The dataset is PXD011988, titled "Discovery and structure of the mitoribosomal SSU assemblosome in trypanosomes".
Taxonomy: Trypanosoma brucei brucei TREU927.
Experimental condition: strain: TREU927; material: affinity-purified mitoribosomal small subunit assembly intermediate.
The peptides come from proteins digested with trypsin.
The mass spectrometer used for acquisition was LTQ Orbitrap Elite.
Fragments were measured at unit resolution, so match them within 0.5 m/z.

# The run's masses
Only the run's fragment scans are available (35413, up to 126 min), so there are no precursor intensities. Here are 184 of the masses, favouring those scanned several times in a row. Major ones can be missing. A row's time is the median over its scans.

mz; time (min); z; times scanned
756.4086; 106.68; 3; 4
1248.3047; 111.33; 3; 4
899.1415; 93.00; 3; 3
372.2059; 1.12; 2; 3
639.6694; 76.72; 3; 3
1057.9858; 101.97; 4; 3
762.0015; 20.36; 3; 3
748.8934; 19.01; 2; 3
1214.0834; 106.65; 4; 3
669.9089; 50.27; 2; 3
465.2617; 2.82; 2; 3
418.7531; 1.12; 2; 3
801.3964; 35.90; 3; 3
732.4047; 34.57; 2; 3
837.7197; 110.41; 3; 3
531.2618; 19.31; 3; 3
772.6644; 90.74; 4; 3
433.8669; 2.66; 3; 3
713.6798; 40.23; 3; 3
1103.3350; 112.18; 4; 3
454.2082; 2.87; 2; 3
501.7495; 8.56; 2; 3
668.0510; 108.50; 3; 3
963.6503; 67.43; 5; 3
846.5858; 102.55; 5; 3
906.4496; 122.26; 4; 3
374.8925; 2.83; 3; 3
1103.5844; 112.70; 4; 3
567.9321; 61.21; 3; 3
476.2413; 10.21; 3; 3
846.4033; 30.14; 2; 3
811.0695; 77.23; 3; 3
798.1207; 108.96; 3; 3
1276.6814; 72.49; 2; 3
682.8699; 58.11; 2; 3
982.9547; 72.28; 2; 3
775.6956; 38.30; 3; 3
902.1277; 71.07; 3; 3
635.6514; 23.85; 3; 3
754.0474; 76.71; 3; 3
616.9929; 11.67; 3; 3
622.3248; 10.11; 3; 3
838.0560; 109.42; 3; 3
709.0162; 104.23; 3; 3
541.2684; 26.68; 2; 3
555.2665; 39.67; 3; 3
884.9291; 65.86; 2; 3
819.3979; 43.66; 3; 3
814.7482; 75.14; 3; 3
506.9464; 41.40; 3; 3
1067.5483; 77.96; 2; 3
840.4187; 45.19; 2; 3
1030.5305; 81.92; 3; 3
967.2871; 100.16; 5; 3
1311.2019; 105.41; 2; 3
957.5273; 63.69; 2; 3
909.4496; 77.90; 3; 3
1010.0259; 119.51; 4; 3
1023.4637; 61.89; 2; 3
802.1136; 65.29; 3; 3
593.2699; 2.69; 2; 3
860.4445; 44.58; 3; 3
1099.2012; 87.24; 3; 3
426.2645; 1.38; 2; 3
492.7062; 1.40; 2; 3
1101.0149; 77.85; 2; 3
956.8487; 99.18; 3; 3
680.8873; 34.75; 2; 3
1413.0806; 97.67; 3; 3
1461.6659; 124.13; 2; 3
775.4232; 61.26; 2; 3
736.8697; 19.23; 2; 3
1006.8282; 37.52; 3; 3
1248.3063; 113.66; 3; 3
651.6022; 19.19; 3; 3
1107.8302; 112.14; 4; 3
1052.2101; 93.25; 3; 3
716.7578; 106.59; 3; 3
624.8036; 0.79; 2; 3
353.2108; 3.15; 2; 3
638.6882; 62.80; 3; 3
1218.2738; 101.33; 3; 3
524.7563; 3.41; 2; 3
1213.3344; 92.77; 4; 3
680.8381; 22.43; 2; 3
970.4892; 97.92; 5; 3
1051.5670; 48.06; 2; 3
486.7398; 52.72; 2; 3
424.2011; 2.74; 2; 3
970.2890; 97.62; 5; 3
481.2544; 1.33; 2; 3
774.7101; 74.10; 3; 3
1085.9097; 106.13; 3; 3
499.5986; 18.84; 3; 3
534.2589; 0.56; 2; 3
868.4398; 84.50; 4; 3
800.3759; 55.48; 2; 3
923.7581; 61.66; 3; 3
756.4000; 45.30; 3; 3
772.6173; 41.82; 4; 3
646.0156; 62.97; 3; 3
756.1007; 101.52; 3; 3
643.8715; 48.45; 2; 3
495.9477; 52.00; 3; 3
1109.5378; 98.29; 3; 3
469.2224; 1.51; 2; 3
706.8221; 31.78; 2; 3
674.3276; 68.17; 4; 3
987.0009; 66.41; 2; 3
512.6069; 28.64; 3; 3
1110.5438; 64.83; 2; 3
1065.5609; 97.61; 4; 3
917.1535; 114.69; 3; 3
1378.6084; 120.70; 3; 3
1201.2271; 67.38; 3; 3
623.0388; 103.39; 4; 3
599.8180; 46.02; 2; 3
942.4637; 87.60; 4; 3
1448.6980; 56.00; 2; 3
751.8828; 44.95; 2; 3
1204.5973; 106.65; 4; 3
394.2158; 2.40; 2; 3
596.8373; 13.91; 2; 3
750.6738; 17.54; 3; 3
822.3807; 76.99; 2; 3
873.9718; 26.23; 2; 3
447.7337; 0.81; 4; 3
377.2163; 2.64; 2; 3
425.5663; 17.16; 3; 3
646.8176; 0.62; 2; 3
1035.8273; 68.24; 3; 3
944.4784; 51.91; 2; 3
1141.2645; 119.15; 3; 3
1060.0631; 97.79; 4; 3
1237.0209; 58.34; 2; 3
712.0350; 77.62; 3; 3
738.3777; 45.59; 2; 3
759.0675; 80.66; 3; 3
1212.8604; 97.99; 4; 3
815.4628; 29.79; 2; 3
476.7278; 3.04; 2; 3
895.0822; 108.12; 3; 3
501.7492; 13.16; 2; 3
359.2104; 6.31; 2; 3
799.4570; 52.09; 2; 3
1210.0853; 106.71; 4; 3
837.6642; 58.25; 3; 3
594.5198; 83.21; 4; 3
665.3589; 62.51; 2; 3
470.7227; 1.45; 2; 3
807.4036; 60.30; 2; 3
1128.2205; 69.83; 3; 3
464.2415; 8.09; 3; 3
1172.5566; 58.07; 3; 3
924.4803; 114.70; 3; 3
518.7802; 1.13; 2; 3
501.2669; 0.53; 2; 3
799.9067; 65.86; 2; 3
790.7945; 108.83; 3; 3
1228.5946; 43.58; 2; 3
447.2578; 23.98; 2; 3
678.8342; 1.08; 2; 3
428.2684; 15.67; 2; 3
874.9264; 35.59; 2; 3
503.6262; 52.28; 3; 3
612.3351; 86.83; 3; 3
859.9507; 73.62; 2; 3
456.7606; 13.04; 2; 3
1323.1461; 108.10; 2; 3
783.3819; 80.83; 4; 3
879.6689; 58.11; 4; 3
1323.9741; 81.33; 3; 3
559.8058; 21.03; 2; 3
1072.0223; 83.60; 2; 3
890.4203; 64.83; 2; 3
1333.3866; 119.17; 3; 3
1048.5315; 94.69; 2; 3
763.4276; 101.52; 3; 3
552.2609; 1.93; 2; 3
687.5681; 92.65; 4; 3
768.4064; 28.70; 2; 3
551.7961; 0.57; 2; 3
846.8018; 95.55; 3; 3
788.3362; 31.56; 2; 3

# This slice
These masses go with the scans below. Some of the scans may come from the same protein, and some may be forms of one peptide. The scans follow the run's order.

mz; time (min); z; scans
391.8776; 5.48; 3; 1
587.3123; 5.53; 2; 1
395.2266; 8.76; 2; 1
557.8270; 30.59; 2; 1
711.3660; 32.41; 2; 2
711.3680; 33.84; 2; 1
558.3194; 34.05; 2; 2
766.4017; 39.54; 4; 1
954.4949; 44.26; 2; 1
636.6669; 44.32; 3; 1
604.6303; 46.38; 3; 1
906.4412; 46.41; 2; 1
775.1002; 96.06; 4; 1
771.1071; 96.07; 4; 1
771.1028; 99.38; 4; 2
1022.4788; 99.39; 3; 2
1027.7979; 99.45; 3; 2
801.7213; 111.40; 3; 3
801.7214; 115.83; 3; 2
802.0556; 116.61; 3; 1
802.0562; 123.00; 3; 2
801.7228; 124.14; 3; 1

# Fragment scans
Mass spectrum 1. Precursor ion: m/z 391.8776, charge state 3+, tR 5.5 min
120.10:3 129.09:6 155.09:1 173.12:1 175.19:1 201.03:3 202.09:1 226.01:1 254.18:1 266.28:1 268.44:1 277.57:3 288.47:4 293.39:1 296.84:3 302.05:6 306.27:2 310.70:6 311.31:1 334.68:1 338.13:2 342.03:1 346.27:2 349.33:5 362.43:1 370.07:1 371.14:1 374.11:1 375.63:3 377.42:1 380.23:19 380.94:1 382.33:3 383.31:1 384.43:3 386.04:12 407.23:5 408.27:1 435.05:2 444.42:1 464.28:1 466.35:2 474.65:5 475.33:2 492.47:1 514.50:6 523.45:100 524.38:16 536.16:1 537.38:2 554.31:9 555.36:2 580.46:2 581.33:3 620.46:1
Proposed peptide: KPGVTHFTMR
Probability correct: 99%
Other candidates: none close
Protein: p22 protein (Tb06.4M18.910, Q584R4)
Assigned peaks: 120.10: imm(F); 310.70: b(6)++; 346.27: y(5)++; 382.33: b(4)+; 384.43: b(7)++; 386.04: precursor-H2O+++; 407.23: y(3)+; 408.27: y(3)+ M+1; 523.45: y(9)++; 554.31: y(4)+; 555.36: y(4)+ M+1

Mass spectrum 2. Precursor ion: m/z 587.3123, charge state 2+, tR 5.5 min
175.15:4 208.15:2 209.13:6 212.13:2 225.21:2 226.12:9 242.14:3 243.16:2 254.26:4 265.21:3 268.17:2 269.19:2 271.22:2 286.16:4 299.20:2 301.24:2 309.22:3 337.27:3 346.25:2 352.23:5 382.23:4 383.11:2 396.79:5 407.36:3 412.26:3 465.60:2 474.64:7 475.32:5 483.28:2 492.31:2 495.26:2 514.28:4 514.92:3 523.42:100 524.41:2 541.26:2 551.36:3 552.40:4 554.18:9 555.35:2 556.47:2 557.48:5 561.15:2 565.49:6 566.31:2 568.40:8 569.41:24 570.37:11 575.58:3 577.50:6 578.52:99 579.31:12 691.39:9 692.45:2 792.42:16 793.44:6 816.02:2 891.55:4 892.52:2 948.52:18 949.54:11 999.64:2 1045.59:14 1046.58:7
The same neutral mass as scan 1, at another charge and at about the same time. The peaks in common include scan 1's b(4)+, y(3)+, y(4)+ and y(9)++.
Proposed peptide: KPGVTHFTMR
Probability correct: 99%
Other candidates: none close
Protein: p22 protein (Tb06.4M18.910, Q584R4)
Assigned peaks: 175.15: y(1)+; 208.15: b(2)-H2O+; 209.13: b(2)-NH3+; 226.12: b(2)+; 265.21: b(3)-H2O+; 382.23: b(4)+; 396.79: y(6)++; 407.36: y(3)+; 483.28: b(5)+; 523.42: y(9)++; 554.18: y(4)+; 555.35: y(4)+ M+1; 578.52: precursor-H2O++; 691.39: y(5)+; 692.45: y(5)+ M+1; 792.42: y(6)+; 793.44: y(6)+ M+1; 891.55: y(7)+; 892.52: y(7)+ M+1; 948.52: y(8)+; 949.54: y(8)+ M+1; 1045.59: y(9)+; 1046.58: y(9)+ M+1

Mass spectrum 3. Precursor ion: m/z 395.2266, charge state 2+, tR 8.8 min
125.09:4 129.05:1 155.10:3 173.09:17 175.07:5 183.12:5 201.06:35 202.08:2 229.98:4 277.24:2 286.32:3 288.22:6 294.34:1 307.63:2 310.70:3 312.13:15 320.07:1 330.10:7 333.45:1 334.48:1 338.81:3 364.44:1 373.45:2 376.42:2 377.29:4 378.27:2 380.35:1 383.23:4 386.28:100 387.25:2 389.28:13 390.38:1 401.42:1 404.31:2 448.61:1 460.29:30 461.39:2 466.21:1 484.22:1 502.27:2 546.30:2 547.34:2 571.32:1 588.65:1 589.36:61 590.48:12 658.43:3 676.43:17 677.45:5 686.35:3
Proposed peptide: LSEATLR
Probability correct: 99%
Other candidates: none close
Protein: p22 protein (Tb06.4M18.910, Q584R4)
Assigned peaks: 173.09: a(2)+; 175.07: y(1)+; 183.12: b(2)-H2O+; 201.06: b(2)+; 288.22: y(2)+; 312.13: b(3)-H2O+; 330.10: b(3)+; 338.81: y(6)++; 383.23: b(4)-H2O+; 386.28: precursor-H2O++; 389.28: y(3)+; 390.38: y(3)+ M+1; 460.29: y(4)+; 461.39: y(4)+ M+1; 502.27: b(5)+; 589.36: y(5)+; 590.48: y(5)+ M+1; 658.43: y(6)-H2O+; 676.43: y(6)+; 677.45: y(6)+ M+1

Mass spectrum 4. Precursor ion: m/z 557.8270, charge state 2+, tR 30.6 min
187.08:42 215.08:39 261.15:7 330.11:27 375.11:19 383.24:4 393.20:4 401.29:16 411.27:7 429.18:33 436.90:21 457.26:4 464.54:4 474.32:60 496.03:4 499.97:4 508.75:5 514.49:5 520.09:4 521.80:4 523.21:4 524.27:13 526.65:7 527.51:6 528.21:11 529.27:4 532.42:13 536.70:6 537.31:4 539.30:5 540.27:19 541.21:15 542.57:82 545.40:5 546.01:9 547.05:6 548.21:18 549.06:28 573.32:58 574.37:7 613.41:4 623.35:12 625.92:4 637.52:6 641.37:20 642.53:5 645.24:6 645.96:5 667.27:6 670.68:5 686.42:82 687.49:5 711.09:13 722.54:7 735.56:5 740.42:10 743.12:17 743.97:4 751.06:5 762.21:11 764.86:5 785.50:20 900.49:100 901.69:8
Proposed peptide: TLDVLVVNGGK
Probability correct: 99%
Other candidates: none close
Protein: p22 protein (Tb06.4M18.910, Q584R4)
Assigned peaks: 187.08: a(2)+; 215.08: b(2)+; 261.15: y(3)+; 330.11: b(3)+; 375.11: y(4)+; 393.20: y(8)++; 401.29: a(4)+; 411.27: b(4)-H2O+; 429.18: b(4)+; 457.26: y(5)-NH3+; 474.32: y(5)+; 524.27: b(5)-H2O+; 549.06: precursor-H2O++; 573.32: y(6)+; 574.37: y(6)+ M+1; 613.41: a(6)+; 623.35: b(6)-H2O+; 641.37: b(6)+; 642.53: b(6)+ M+1; 686.42: y(7)+; 687.49: y(7)+ M+1; 740.42: b(7)+; 785.50: y(8)+; 900.49: y(9)+

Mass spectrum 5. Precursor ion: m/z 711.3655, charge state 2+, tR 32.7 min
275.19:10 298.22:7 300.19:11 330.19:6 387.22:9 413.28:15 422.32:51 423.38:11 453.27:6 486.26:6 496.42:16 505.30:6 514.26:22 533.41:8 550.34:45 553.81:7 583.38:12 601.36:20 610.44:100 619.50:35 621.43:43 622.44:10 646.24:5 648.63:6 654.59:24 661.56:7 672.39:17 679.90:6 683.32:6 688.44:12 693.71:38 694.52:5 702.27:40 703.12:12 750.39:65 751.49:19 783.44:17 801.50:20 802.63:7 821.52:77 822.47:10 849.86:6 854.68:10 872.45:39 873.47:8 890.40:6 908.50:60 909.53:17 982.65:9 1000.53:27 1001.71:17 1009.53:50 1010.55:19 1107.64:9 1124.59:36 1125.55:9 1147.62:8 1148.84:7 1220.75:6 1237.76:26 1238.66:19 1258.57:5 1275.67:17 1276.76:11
Proposed peptide: LALDTSAEAQFQK
Probability correct: 99%
Other candidates: none close
Protein: p22 protein (Tb06.4M18.910, Q584R4)
Assigned peaks: 275.19: y(2)+; 298.22: b(3)+; 413.28: b(4)+; 422.32: y(3)+; 423.38: y(3)+ M+1; 486.26: a(5)+; 496.42: b(5)-H2O+ or y(9)-H2O++; 505.30: y(9)++; 514.26: b(5)+; 533.41: y(4)-NH3+; 550.34: y(4)+; 553.81: y(10)-H2O++; 583.38: b(6)-H2O+; 601.36: b(6)+; 619.50: y(11)++; 621.43: y(5)+; 622.44: y(5)+ M+1; 672.39: b(7)+; 702.27: precursor-H2O++; 750.39: y(6)+; 751.49: y(6)+ M+1; 783.44: b(8)-H2O+; 801.50: b(8)+; 802.63: b(8)+ M+1; 821.52: y(7)+; 822.47: y(7)+ M+1; 872.45: b(9)+; 873.47: b(9)+ M+1; 890.40: y(8)-H2O+; 908.50: y(8)+; 909.53: y(8)+ M+1; 1000.53: b(10)+; 1001.71: b(10)+ M+1; 1009.53: y(9)+; 1010.55: y(9)+ M+1; 1107.64: y(10)-NH3+; 1124.59: y(10)+; 1125.55: y(10)+ M+1; 1147.62: b(11)+; 1220.75: y(11)-NH3+; 1237.76: y(11)+; 1238.66: y(11)+ M+1; 1258.57: b(12)-NH3+; 1275.67: b(12)+; 1276.76: b(12)+ M+1

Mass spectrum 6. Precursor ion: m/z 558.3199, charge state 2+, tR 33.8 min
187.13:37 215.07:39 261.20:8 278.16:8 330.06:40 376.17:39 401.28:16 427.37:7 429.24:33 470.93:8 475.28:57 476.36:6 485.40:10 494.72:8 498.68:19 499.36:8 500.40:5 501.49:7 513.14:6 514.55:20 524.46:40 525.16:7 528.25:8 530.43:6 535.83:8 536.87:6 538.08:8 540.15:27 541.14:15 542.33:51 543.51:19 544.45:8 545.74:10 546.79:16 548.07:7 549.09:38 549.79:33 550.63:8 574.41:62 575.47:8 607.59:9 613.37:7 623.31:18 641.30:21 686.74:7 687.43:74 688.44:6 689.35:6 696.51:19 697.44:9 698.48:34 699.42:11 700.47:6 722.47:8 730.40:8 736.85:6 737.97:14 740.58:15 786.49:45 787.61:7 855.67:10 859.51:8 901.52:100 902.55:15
Relative to scan 4, the neutral mass is about 0.99 Da heavier. The peaks in common include scan 4's b(2)+, b(3)+, b(4)+, b(6)+, b(7)+ and y(3)+.
Proposed peptide: TLDVLVVN[Deamidated]GGK
Probability correct: 99%
Other candidates: none close
Protein: p22 protein (Tb06.4M18.910, Q584R4)
Assigned peaks: 187.13: a(2)+; 215.07: b(2)+; 261.20: y(3)+; 330.06: b(3)+; 376.17: y(4)+; 401.28: a(4)+; 429.24: b(4)+; 475.28: y(5)+; 476.36: y(5)+ M+1; 542.33: b(5)+; 543.51: b(5)+ M+1; 549.09: precursor-H2O++; 574.41: y(6)+; 575.47: y(6)+ M+1; 613.37: a(6)+; 623.31: b(6)-H2O+; 641.30: b(6)+; 687.43: y(7)+; 688.44: y(7)+ M+1; 722.47: b(7)-H2O+; 740.58: b(7)+; 786.49: y(8)+; 787.61: y(8)+ M+1; 901.52: y(9)+; 902.55: y(9)+ M+1

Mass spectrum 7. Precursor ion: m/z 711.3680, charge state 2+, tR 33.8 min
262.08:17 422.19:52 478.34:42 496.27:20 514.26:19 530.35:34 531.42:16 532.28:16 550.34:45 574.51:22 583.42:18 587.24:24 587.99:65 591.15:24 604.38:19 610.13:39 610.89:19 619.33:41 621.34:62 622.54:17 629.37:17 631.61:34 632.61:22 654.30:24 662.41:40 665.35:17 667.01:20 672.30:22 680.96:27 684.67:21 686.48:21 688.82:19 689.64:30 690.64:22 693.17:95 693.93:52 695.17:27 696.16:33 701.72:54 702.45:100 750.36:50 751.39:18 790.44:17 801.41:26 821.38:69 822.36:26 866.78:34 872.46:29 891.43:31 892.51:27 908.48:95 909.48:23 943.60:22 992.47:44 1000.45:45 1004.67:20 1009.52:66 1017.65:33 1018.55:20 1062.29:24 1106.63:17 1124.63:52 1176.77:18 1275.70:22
Same precursor as scan 5. The peaks in common include scan 5's y(4)+, y(5)+, y(6)+, y(7)+, y(8)+, y(9)+, y(10)+ and y(11)++.
Proposed peptide: LALDTSAEAQFQK
Probability correct: 99%
Other candidates: none close
Protein: p22 protein (Tb06.4M18.910, Q584R4)
Assigned peaks: 422.19: y(3)+; 496.27: b(5)-H2O+; 514.26: b(5)+; 532.28: y(4)-H2O+; 550.34: y(4)+; 604.38: y(5)-NH3+; 619.33: y(11)++; 621.34: y(5)+; 654.30: b(7)-H2O+; 672.30: b(7)+; 702.45: precursor-H2O++; 750.36: y(6)+; 751.39: y(6)+ M+1; 801.41: b(8)+; 821.38: y(7)+; 822.36: y(7)+ M+1; 872.46: b(9)+; 908.48: y(8)+; 909.48: y(8)+ M+1; 1000.45: b(10)+; 1009.52: y(9)+; 1124.63: y(10)+; 1275.70: b(12)+

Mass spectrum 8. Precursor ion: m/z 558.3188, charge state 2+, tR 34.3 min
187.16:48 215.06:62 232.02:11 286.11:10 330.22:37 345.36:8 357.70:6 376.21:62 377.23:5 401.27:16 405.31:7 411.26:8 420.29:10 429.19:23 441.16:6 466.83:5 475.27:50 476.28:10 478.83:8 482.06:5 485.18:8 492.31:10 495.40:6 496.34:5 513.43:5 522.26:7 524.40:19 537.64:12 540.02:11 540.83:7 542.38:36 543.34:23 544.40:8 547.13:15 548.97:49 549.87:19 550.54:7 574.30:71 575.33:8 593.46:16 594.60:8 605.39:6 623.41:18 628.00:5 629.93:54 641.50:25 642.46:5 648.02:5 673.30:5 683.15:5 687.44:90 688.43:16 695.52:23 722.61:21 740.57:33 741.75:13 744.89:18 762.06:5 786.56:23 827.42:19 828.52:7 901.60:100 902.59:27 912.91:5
The same precursor as scan 6. Recurring here: that scan's b(6)+, b(7)+, y(4)+, y(5)+, y(6)+, y(7)+, y(8)+ and y(9)+.
Proposed peptide: TLDVLVVN[Deamidated]GGK
Probability correct: 95%
Other candidates: none close
Protein: p22 protein (Tb06.4M18.910, Q584R4)
Assigned peaks: 187.16: a(2)+; 215.06: b(2)+; 330.22: b(3)+; 376.21: y(4)+; 377.23: y(4)+ M+1; 401.27: a(4)+; 411.26: b(4)-H2O+; 429.19: b(4)+; 475.27: y(5)+; 476.28: y(5)+ M+1; 524.40: b(5)-H2O+; 542.38: b(5)+; 548.97: precursor-H2O++; 574.30: y(6)+; 575.33: y(6)+ M+1; 623.41: b(6)-H2O+; 641.50: b(6)+; 642.46: b(6)+ M+1; 687.44: y(7)+; 688.43: y(7)+ M+1; 722.61: b(7)-H2O+; 740.57: b(7)+; 741.75: b(7)+ M+1; 786.56: y(8)+; 901.60: y(9)+; 902.59: y(9)+ M+1

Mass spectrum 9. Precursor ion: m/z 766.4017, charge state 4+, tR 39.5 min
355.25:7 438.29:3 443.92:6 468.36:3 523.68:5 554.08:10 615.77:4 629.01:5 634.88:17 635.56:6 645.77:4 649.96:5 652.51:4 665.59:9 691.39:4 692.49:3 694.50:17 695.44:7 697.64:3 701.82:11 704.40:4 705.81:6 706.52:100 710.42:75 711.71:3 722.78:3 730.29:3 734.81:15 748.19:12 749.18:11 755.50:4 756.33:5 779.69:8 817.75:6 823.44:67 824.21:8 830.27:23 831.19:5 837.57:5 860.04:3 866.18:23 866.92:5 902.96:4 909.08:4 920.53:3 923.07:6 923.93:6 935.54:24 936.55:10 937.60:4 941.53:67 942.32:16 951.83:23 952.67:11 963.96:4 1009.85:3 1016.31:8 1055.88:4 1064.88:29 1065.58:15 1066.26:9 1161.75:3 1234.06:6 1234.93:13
Proposed peptide: AGLPEKPEIPEGWTIDRKPGVTHFTMR
Probability correct: 99%
Other candidates: none close
Protein: p22 protein (Tb06.4M18.910, Q584R4)
Assigned peaks: 554.08: y(4)+; 634.88: y(16)+++; 665.59: y(11)++; 691.39: y(5)+; 710.42: y(18)+++; 779.69: y(13)++; 823.44: y(21)+++; 830.27: y(14)++; 866.18: y(22)+++; 923.07: y(15)++; 935.54: b(9)+; 936.55: b(9)+ M+1; 941.53: y(24)+++; 951.83: y(16)++; 1016.31: y(17)++; 1064.88: y(18)++; 1161.75: b(11)+; 1234.06: y(21)++

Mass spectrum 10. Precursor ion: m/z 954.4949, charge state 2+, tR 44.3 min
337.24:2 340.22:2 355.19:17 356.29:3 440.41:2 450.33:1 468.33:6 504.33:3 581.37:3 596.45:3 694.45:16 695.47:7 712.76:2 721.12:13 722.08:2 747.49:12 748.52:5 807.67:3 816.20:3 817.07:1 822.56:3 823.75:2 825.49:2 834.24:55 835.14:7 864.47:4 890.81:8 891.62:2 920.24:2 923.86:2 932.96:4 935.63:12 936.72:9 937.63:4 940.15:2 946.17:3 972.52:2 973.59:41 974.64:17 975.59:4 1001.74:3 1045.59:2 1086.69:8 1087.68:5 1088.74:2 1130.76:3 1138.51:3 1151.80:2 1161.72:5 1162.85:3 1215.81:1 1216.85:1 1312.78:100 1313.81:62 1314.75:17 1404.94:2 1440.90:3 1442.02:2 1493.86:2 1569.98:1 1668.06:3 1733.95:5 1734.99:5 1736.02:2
Proposed peptide: AGLPEKPEIPEGWTIDR
Probability correct: 99%
Other candidates: none close
Protein: p22 protein (Tb06.4M18.910, Q584R4)
Assigned peaks: 440.41: a(5)+; 450.33: b(5)-H2O+; 468.33: b(5)+; 504.33: y(4)+; 581.37: b(11)++; 596.45: b(6)+; 721.12: y(12)++; 747.49: y(6)+; 748.52: y(6)+ M+1; 822.56: b(8)+; 823.75: b(8)+ M+1; 834.24: y(14)++; 890.81: y(15)++; 935.63: b(9)+; 936.72: b(9)+ M+1; 973.59: y(8)+; 974.64: y(8)+ M+1; 1086.69: y(9)+; 1087.68: y(9)+ M+1; 1161.72: b(11)+; 1162.85: b(11)+ M+1; 1312.78: y(11)+; 1313.81: y(11)+ M+1; 1440.90: y(12)+; 1442.02: y(12)+ M+1; 1733.95: b(16)+; 1734.99: b(16)+ M+1

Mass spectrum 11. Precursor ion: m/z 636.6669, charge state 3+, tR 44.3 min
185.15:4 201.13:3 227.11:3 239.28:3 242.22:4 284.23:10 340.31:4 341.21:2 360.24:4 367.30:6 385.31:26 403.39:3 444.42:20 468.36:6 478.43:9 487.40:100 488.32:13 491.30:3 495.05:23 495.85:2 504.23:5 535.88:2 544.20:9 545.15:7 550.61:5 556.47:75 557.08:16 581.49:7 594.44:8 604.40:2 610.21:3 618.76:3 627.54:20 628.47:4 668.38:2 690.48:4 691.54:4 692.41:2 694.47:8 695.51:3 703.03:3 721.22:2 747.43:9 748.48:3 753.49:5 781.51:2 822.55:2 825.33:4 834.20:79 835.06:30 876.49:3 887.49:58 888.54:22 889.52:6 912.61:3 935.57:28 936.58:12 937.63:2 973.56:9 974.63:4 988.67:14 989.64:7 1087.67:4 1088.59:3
The same neutral mass as scan 10, at another charge and at about the same time. Recurring here: that scan's b(8)+, b(9)+, b(11)++, y(4)+, y(6)+, y(8)+ and y(14)++.
Proposed peptide: AGLPEKPEIPEGWTIDR
Probability correct: 99%
Other candidates: none close
Protein: p22 protein (Tb06.4M18.910, Q584R4)
Assigned peaks: 242.22: b(3)+; 385.31: y(3)-H2O+; 478.43: y(8)-H2O++; 487.40: y(8)++; 504.23: y(4)+; 544.20: y(9)++; 556.47: y(14)+++; 581.49: b(11)++; 594.44: y(15)+++; 690.48: y(5)+; 703.03: b(13)++; 747.43: y(6)+; 748.48: y(6)+ M+1; 753.49: b(14)++; 822.55: b(8)+; 834.20: y(14)++; 876.49: y(7)+; 935.57: b(9)+; 936.58: b(9)+ M+1; 973.56: y(8)+; 974.63: y(8)+ M+1

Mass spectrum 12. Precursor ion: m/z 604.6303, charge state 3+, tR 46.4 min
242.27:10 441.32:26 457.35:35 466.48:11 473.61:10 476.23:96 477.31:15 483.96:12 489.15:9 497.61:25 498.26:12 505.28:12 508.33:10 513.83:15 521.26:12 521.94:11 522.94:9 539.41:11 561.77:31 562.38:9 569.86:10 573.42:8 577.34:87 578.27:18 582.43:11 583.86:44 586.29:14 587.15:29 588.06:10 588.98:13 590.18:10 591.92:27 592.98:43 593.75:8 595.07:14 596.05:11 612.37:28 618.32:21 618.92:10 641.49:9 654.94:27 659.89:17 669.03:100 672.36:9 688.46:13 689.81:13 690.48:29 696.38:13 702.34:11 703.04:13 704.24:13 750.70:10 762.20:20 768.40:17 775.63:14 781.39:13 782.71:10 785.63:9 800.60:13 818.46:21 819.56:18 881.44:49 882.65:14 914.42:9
Proposed peptide: SHGDEEIILQLTGEDR
Probability correct: 99%
Other candidates: none close
Protein: p22 protein (Tb06.4M18.910, Q584R4)
Assigned peaks: 441.32: b(8)++; 457.35: y(8)-H2O++; 466.48: y(8)++; 476.23: y(4)+; 477.31: y(4)+ M+1; 561.77: b(10)++; 577.34: y(5)+; 578.27: y(5)+ M+1; 618.32: b(11)++; 669.03: b(12)++; 672.36: y(6)-H2O+; 690.48: y(6)+; 762.20: b(14)++; 768.40: b(7)+; 818.46: y(7)+; 881.44: b(8)+

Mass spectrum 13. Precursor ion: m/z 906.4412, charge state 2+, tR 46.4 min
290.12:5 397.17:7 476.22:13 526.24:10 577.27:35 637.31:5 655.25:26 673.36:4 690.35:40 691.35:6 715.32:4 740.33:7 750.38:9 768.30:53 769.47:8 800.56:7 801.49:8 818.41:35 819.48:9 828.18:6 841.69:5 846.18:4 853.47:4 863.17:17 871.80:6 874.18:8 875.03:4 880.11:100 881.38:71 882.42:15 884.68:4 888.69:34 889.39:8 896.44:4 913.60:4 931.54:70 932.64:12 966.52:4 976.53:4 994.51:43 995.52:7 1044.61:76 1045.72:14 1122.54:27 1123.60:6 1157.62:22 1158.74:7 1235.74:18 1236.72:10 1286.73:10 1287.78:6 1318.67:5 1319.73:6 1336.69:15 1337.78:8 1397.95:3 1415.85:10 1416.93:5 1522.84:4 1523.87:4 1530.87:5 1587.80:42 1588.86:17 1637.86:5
Same neutral mass as scan 12, in a different charge state and at about the same time. Shared peaks include scan 12's b(7)+, b(8)+, y(4)+, y(5)+, y(6)+ and y(7)+.
Proposed peptide: SHGDEEIILQLTGEDR
Probability correct: 99%
Other candidates: none close
Protein: p22 protein (Tb06.4M18.910, Q584R4)
Assigned peaks: 290.12: y(2)+; 397.17: b(4)+; 476.22: y(4)+; 526.24: b(5)+; 577.27: y(5)+; 637.31: b(6)-H2O+; 655.25: b(6)+; 673.36: y(6)-NH3+; 690.35: y(6)+; 691.35: y(6)+ M+1; 740.33: a(7)+; 750.38: b(7)-H2O+; 768.30: b(7)+; 769.47: b(7)+ M+1; 818.41: y(7)+; 819.48: y(7)+ M+1; 853.47: a(8)+; 863.17: y(15)++; 881.38: b(8)+; 882.42: b(8)+ M+1; 913.60: y(8)-H2O+; 931.54: y(8)+; 932.64: y(8)+ M+1; 966.52: a(9)+; 976.53: b(9)-H2O+; 994.51: b(9)+; 995.52: b(9)+ M+1; 1044.61: y(9)+; 1045.72: y(9)+ M+1; 1122.54: b(10)+; 1123.60: b(10)+ M+1; 1157.62: y(10)+; 1158.74: y(10)+ M+1; 1235.74: b(11)+; 1236.72: b(11)+ M+1; 1286.73: y(11)+; 1287.78: y(11)+ M+1; 1318.67: b(12)-H2O+; 1319.73: b(12)-NH3+; 1336.69: b(12)+; 1337.78: b(12)+ M+1; 1415.85: y(12)+; 1416.93: y(12)+ M+1; 1522.84: b(14)+; 1523.87: b(14)+ M+1; 1530.87: y(13)+; 1587.80: y(14)+; 1588.86: y(14)+ M+1; 1637.86: b(15)+

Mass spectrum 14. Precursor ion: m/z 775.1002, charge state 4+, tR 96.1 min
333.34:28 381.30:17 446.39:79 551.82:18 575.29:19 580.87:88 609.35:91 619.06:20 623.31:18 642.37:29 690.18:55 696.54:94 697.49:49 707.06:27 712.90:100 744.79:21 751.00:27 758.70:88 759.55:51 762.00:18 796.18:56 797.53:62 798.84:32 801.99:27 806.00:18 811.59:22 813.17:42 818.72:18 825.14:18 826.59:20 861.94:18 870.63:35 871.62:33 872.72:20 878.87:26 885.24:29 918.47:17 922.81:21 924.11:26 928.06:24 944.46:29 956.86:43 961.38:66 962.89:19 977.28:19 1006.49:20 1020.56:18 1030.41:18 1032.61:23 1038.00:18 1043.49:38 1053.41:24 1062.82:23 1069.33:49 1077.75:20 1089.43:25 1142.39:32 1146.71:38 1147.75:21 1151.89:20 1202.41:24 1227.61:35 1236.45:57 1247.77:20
Proposed peptide: SQLYM[Oxidation]GPDLADLEDHLVDSFTSYLSAR with a calcium ion in place of two protons (+37.947 Da) (unlocalised)
Probability correct: 90%
Other candidates: none close
Protein: p22 protein (Tb06.4M18.910, Q584R4)
Assigned peaks: 333.34: y(3)+; 446.39: y(4)+; 580.87: y(15)+++; 609.35: y(5)+; 696.54: y(6)+; 697.49: y(6)+ M+1; 744.79: b(13)++; 797.53: y(7)+; 801.99: b(14)++; 806.00: y(14)++; 870.63: y(15)++ or b(15)++; 924.11: y(24)+++; 944.46: y(8)+; 1077.75: b(19)++; 1146.71: y(10)+; 1147.75: y(10)+ M+1; 1227.61: b(11)-H2O+ or y(11)-H2O+

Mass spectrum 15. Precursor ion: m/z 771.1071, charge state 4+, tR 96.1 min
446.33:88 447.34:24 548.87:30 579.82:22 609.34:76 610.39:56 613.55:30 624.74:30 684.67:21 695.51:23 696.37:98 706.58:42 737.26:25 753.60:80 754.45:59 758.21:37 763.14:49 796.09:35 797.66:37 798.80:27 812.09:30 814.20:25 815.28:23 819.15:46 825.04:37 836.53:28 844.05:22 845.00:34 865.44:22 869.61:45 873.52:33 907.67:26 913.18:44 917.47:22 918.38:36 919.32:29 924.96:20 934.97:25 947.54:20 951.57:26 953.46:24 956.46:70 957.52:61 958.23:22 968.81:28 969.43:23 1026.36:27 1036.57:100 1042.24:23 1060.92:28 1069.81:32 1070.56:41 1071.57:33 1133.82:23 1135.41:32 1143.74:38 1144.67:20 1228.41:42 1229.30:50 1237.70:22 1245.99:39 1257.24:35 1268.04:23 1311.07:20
Relative to scan 14, the neutral mass is about 15.97 Da lighter. The peaks in common include scan 14's y(4)+ and y(5)+. Moved by the same mass, divided by the ion's charge: scan 14's b(19)++ to 1069.81.
Proposed peptide: SQLYM[Oxidation]GPDLADLEDHLVDSFTSYLSAR and a sodium ion in place of a proton (+21.982 Da), position not fixed by the fragments
Probability correct: 90%
Other candidates: none close
Protein: p22 protein (Tb06.4M18.910, Q584R4)
Assigned peaks: 446.33: y(4)+; 447.34: y(4)+ M+1; 609.34: y(5)+; 696.37: y(6)+ or b(6)+; 956.46: y(25)+++; 968.81: b(17)++; 1026.36: b(18)++; 1069.81: b(19)++

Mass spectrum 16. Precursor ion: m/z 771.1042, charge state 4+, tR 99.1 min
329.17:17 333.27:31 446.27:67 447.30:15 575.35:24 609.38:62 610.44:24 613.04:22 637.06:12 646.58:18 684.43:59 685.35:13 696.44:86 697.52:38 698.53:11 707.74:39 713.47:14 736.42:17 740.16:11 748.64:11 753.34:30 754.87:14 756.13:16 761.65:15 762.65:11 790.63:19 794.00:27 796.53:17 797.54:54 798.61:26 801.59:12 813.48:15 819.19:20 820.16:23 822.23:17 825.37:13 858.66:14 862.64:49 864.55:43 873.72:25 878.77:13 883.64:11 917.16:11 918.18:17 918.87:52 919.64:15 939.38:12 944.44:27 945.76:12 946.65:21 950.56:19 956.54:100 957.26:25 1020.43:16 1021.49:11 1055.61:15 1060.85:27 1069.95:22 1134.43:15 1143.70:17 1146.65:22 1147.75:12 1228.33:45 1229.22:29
Same precursor as scan 15, but 3 min later. A modification may sit on another residue here, which would move the fragments between the two sites. Recurring here: that scan's y(4)+, y(5)+ and y(25)+++.
Proposed peptide: SQLYMGPDLADLEDHLVDSFTSYLSAR with a potassium ion in place of a proton (+37.956 Da) (unlocalised)
Probability correct: 90%
Other candidates: none close
Protein: p22 protein (Tb06.4M18.910, Q584R4)
Assigned peaks: 329.17: b(3)+; 333.27: y(3)+; 446.27: y(4)+; 447.30: y(4)+ M+1; 609.38: y(5)+; 610.44: y(5)+ M+1; 696.44: y(6)+; 697.52: y(6)+ M+1; 736.42: b(13)++; 748.64: y(13)++; 794.00: b(14)++; 797.54: y(7)+; 798.61: y(7)+ M+1; 862.64: b(15)++; 918.87: b(16)++; 944.44: y(8)+; 956.54: y(25)+++; 1146.65: y(10)+; 1147.75: y(10)+ M+1

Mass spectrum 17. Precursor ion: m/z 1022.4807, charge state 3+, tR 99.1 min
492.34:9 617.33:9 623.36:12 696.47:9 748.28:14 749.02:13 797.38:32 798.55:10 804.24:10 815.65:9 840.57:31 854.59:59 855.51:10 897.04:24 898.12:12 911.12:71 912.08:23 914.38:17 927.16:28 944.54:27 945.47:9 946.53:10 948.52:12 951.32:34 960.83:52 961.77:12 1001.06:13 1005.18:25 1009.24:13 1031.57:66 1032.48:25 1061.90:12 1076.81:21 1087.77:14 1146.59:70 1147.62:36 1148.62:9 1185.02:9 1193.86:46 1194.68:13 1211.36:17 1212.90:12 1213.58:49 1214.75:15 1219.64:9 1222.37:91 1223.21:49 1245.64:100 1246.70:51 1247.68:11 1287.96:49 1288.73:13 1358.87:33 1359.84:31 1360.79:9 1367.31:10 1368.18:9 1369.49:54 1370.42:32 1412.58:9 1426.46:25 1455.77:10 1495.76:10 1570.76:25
Compared with scan 16, the neutral mass is about 15.97 Da lighter. The peaks in common include that scan's y(6)+, y(7)+, y(8)+, y(10)+ and y(13)++. Shifted by that mass, divided by the ion's charge: scan 16's b(15)++ to 854.59, b(16)++ to 911.12.
Proposed peptide: SQLYMGPDLADLEDHLVDSFTSYLSAR, carrying a sodium ion in place of a proton (+21.982 Da) at an undetermined site
Probability correct: 90%
Other candidates: none close
Protein: p22 protein (Tb06.4M18.910, Q584R4)
Assigned peaks: 492.34: b(4)+; 623.36: b(5)+; 696.47: y(6)+; 748.28: y(13)++; 797.38: y(7)+; 798.55: y(7)+ M+1; 854.59: b(15)++; 911.12: b(16)++; 927.16: y(16)++; 944.54: y(8)+; 945.47: y(8)+ M+1; 960.83: b(17)++; 1009.24: b(18)-H2O++; 1031.57: y(9)+; 1032.48: y(9)+ M+1; 1061.90: b(19)++; 1087.77: y(19)++; 1146.59: y(10)+; 1147.62: y(10)+ M+1; 1193.86: y(21)++; 1213.58: b(11)+; 1214.75: b(11)+ M+1; 1222.37: y(22)++; 1245.64: y(11)+; 1246.70: y(11)+ M+1; 1287.96: y(23)++; 1358.87: y(12)+; 1359.84: y(12)+ M+1; 1367.31: b(24)++; 1369.49: y(24)++; 1455.77: b(13)+; 1495.76: y(13)+; 1570.76: b(14)+

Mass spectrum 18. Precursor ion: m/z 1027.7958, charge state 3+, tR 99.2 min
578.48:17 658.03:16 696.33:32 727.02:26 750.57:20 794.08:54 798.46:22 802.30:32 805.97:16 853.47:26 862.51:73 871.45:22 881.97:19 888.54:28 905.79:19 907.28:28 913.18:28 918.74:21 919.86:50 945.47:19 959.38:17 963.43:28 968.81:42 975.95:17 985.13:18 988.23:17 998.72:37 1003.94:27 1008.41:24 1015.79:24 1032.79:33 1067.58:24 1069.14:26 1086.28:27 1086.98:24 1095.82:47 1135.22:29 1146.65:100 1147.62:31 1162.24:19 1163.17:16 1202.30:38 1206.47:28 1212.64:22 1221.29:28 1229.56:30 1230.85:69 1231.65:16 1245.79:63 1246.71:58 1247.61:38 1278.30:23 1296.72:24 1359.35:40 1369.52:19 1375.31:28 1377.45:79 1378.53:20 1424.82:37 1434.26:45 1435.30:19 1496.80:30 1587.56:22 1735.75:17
Proposed peptide: unknown

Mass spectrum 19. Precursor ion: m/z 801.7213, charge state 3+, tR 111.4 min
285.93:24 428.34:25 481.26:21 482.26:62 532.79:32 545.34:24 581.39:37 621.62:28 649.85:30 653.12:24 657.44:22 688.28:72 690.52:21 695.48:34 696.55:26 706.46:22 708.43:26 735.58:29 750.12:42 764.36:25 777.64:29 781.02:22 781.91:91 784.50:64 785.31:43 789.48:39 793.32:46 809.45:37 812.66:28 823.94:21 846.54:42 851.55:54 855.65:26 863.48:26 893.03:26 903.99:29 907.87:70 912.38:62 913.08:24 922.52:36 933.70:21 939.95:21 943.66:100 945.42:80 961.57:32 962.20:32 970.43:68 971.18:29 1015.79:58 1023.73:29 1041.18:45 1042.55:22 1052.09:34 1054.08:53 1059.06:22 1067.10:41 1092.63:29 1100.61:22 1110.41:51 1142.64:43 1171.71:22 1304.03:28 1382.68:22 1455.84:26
Proposed peptide: ALVFGMSVEDGEFVINNVC[Carbamidomethyl]FR
Probability correct: 99%
Other candidates: none close
Protein: p22 protein (Tb06.4M18.910, Q584R4)
Assigned peaks: 482.26: y(3)+; 581.39: y(4)+; 695.48: y(5)+; 706.46: b(7)+; 735.58: y(12)++; 809.45: y(6)+; 893.03: y(15)++; 912.38: b(17)++; 922.52: y(7)+; 961.57: b(18)++; 1110.41: y(19)++; 1382.68: b(13)+

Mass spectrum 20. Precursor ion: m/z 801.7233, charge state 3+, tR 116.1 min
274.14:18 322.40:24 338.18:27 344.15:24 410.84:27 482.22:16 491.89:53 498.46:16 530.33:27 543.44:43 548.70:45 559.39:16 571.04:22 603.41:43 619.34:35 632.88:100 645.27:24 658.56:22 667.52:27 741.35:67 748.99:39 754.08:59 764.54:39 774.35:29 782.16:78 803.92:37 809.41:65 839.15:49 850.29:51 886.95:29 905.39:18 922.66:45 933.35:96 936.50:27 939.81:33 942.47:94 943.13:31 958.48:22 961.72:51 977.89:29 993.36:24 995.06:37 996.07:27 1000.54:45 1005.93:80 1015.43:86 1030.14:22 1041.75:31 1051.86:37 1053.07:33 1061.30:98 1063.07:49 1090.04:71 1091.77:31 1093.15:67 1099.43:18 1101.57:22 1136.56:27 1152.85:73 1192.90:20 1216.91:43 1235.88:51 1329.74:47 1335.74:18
Same precursor as scan 19, but 5 min later. The peaks in common include that scan's b(18)++, y(3)+, y(6)+ and y(7)+.
Proposed peptide: ALVFGMSVEDGEFVINNVC[Carbamidomethyl]FR
Probability correct: 75%
Other candidates: anything else, probability 25%
Protein: p22 protein (Tb06.4M18.910, Q584R4), if the peptide is right
Assigned peaks: 322.40: y(2)+; 482.22: y(3)+; 619.34: b(6)+; 741.35: b(14)++; 809.41: y(6)+; 922.66: y(7)+; 958.48: y(16)++; 961.72: b(18)++; 1041.75: b(19)++; 1235.88: b(12)+

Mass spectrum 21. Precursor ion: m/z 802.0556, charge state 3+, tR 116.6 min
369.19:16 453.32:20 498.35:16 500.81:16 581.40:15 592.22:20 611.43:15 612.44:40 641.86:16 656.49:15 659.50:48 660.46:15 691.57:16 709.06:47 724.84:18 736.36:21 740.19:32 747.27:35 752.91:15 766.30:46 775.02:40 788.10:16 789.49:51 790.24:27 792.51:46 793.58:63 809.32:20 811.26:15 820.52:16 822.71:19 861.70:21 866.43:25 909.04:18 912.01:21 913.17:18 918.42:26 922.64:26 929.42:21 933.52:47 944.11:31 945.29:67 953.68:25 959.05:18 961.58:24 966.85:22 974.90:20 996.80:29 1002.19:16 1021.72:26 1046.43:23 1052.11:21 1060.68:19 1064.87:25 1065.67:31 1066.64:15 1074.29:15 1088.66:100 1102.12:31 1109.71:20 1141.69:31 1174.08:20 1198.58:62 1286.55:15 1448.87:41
Proposed peptide: ALVFGMSVEDGEFVINNVC[Carbamidomethyl]FR selected as M+1
Probability correct: 70%
Other candidates: anything else, probability 30%
Protein: p22 protein (Tb06.4M18.910, Q584R4), if the peptide is right
Assigned peaks: 581.40: y(4)+; 809.32: y(6)+; 912.01: b(17)++; 922.64: y(7)+; 961.58: b(18)++; 1021.72: y(8)+; 1060.68: y(18)++

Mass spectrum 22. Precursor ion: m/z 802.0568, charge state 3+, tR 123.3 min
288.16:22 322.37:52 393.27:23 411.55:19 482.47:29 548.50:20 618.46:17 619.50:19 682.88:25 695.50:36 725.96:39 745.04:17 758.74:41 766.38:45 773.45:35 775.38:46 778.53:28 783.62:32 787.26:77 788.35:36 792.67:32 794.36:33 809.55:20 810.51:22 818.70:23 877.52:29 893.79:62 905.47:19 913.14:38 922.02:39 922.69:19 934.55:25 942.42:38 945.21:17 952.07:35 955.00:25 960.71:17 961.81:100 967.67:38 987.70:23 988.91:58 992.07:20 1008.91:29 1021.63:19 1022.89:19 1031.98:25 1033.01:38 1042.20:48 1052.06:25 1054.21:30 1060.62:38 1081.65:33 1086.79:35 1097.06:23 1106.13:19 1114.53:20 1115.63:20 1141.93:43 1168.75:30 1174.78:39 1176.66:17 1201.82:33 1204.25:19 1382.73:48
Proposed peptide: ALVFGMSVEDGEFVINNVC[Carbamidomethyl]FR selected as M+1
Probability correct: 99%
Other candidates: none close
Protein: p22 protein (Tb06.4M18.910, Q584R4)
Assigned peaks: 322.37: y(2)+; 482.47: y(3)+; 618.46: b(12)++; 619.50: b(6)+; 682.88: b(13)-H2O++; 695.50: y(5)+; 809.55: y(6)+; 905.47: y(7)-NH3+; 922.69: y(7)+; 934.55: b(9)+; 961.81: b(18)++; 1021.63: y(8)+; 1060.62: y(18)++; 1106.13: b(20)-H2O++; 1168.75: y(9)+; 1382.73: b(13)+

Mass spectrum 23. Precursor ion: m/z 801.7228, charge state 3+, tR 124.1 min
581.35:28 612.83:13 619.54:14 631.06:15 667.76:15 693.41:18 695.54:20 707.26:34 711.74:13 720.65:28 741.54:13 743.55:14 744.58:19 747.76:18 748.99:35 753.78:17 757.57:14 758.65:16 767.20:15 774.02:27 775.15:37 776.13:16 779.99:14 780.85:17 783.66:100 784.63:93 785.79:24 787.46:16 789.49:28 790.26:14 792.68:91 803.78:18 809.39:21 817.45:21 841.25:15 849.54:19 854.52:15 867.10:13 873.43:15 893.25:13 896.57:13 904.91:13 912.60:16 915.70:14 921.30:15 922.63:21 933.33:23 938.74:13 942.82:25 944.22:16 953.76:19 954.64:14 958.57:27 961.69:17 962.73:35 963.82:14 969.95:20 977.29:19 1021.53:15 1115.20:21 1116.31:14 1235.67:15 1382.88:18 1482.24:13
Same precursor as scan 19, but 13 min later. Shared peaks include that scan's b(13)+, b(18)++, y(4)+, y(5)+, y(6)+, y(7)+ and y(15)++.
Proposed peptide: ALVFGMSVEDGEFVINNVC[Carbamidomethyl]FR
Probability correct: 75%
Other candidates: anything else, probability 25%
Protein: p22 protein (Tb06.4M18.910, Q584R4), if the peptide is right
Assigned peaks: 581.35: y(4)+; 619.54: b(6)+; 695.54: y(5)+; 741.54: b(14)++; 787.46: b(8)-H2O+; 809.39: y(6)+; 849.54: y(14)++; 893.25: y(15)++; 922.63: y(7)+; 958.57: y(16)++; 961.69: b(18)++; 1021.53: y(8)+; 1115.20: b(20)++; 1235.67: b(12)+; 1382.88: b(13)+

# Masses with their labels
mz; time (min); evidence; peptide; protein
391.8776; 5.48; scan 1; KPGVTHFTMR; Tb06.4M18.910
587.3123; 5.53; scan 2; KPGVTHFTMR; Tb06.4M18.910
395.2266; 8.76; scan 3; LSEATLR; Tb06.4M18.910
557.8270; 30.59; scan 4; TLDVLVVNGGK; Tb06.4M18.910
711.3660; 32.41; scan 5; LALDTSAEAQFQK; Tb06.4M18.910
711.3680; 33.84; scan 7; LALDTSAEAQFQK; Tb06.4M18.910
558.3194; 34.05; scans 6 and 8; TLDVLVVN[Deamidated]GGK; Tb06.4M18.910
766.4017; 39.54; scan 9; AGLPEKPEIPEGWTIDRKPGVTHFTMR; Tb06.4M18.910
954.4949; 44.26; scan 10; AGLPEKPEIPEGWTIDR; Tb06.4M18.910
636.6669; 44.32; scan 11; AGLPEKPEIPEGWTIDR; Tb06.4M18.910
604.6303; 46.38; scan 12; SHGDEEIILQLTGEDR; Tb06.4M18.910
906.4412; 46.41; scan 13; SHGDEEIILQLTGEDR; Tb06.4M18.910
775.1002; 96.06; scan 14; SQLYM[Oxidation]GPDLADLEDHLVDSFTSYLSAR with a calcium ion in place of two protons (+37.947 Da); the site is not settled; Tb06.4M18.910
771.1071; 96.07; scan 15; SQLYM[Oxidation]GPDLADLEDHLVDSFTSYLSAR + a sodium ion in place of a proton (+21.982 Da) (site open); Tb06.4M18.910
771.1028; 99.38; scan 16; SQLYMGPDLADLEDHLVDSFTSYLSAR plus a potassium ion in place of a proton (+37.956 Da), site not determined; Tb06.4M18.910
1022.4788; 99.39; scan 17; SQLYMGPDLADLEDHLVDSFTSYLSAR plus a sodium ion in place of a proton (+21.982 Da), site not determined; Tb06.4M18.910
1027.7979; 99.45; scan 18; unknown; -
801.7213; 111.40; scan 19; ALVFGMSVEDGEFVINNVC[Carbamidomethyl]FR; Tb06.4M18.910
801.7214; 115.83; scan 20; ALVFGMSVEDGEFVINNVC[Carbamidomethyl]FR (uncertain); Tb06.4M18.910, if the peptide is right
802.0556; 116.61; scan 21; ALVFGMSVEDGEFVINNVC[Carbamidomethyl]FR selected as M+1 (uncertain); Tb06.4M18.910, if the peptide is right
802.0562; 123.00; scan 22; ALVFGMSVEDGEFVINNVC[Carbamidomethyl]FR selected as M+1; Tb06.4M18.910
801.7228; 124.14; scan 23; ALVFGMSVEDGEFVINNVC[Carbamidomethyl]FR (uncertain); Tb06.4M18.910, if the peptide is right

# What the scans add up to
- Scans 1, 2, 3, 4, 5, 6, 7, 8, 9, 10, 11, 12, 13, 14, 15, 16, 17, 19 and 22: 9 peptides of p22 protein (Tb06.4M18.910, Q584R4). These scans cover residues 52-58, 67-93, 95-110, 118-149 and 154-193 of its 227 residues. Scans 20, 21 and 23 may belong here too.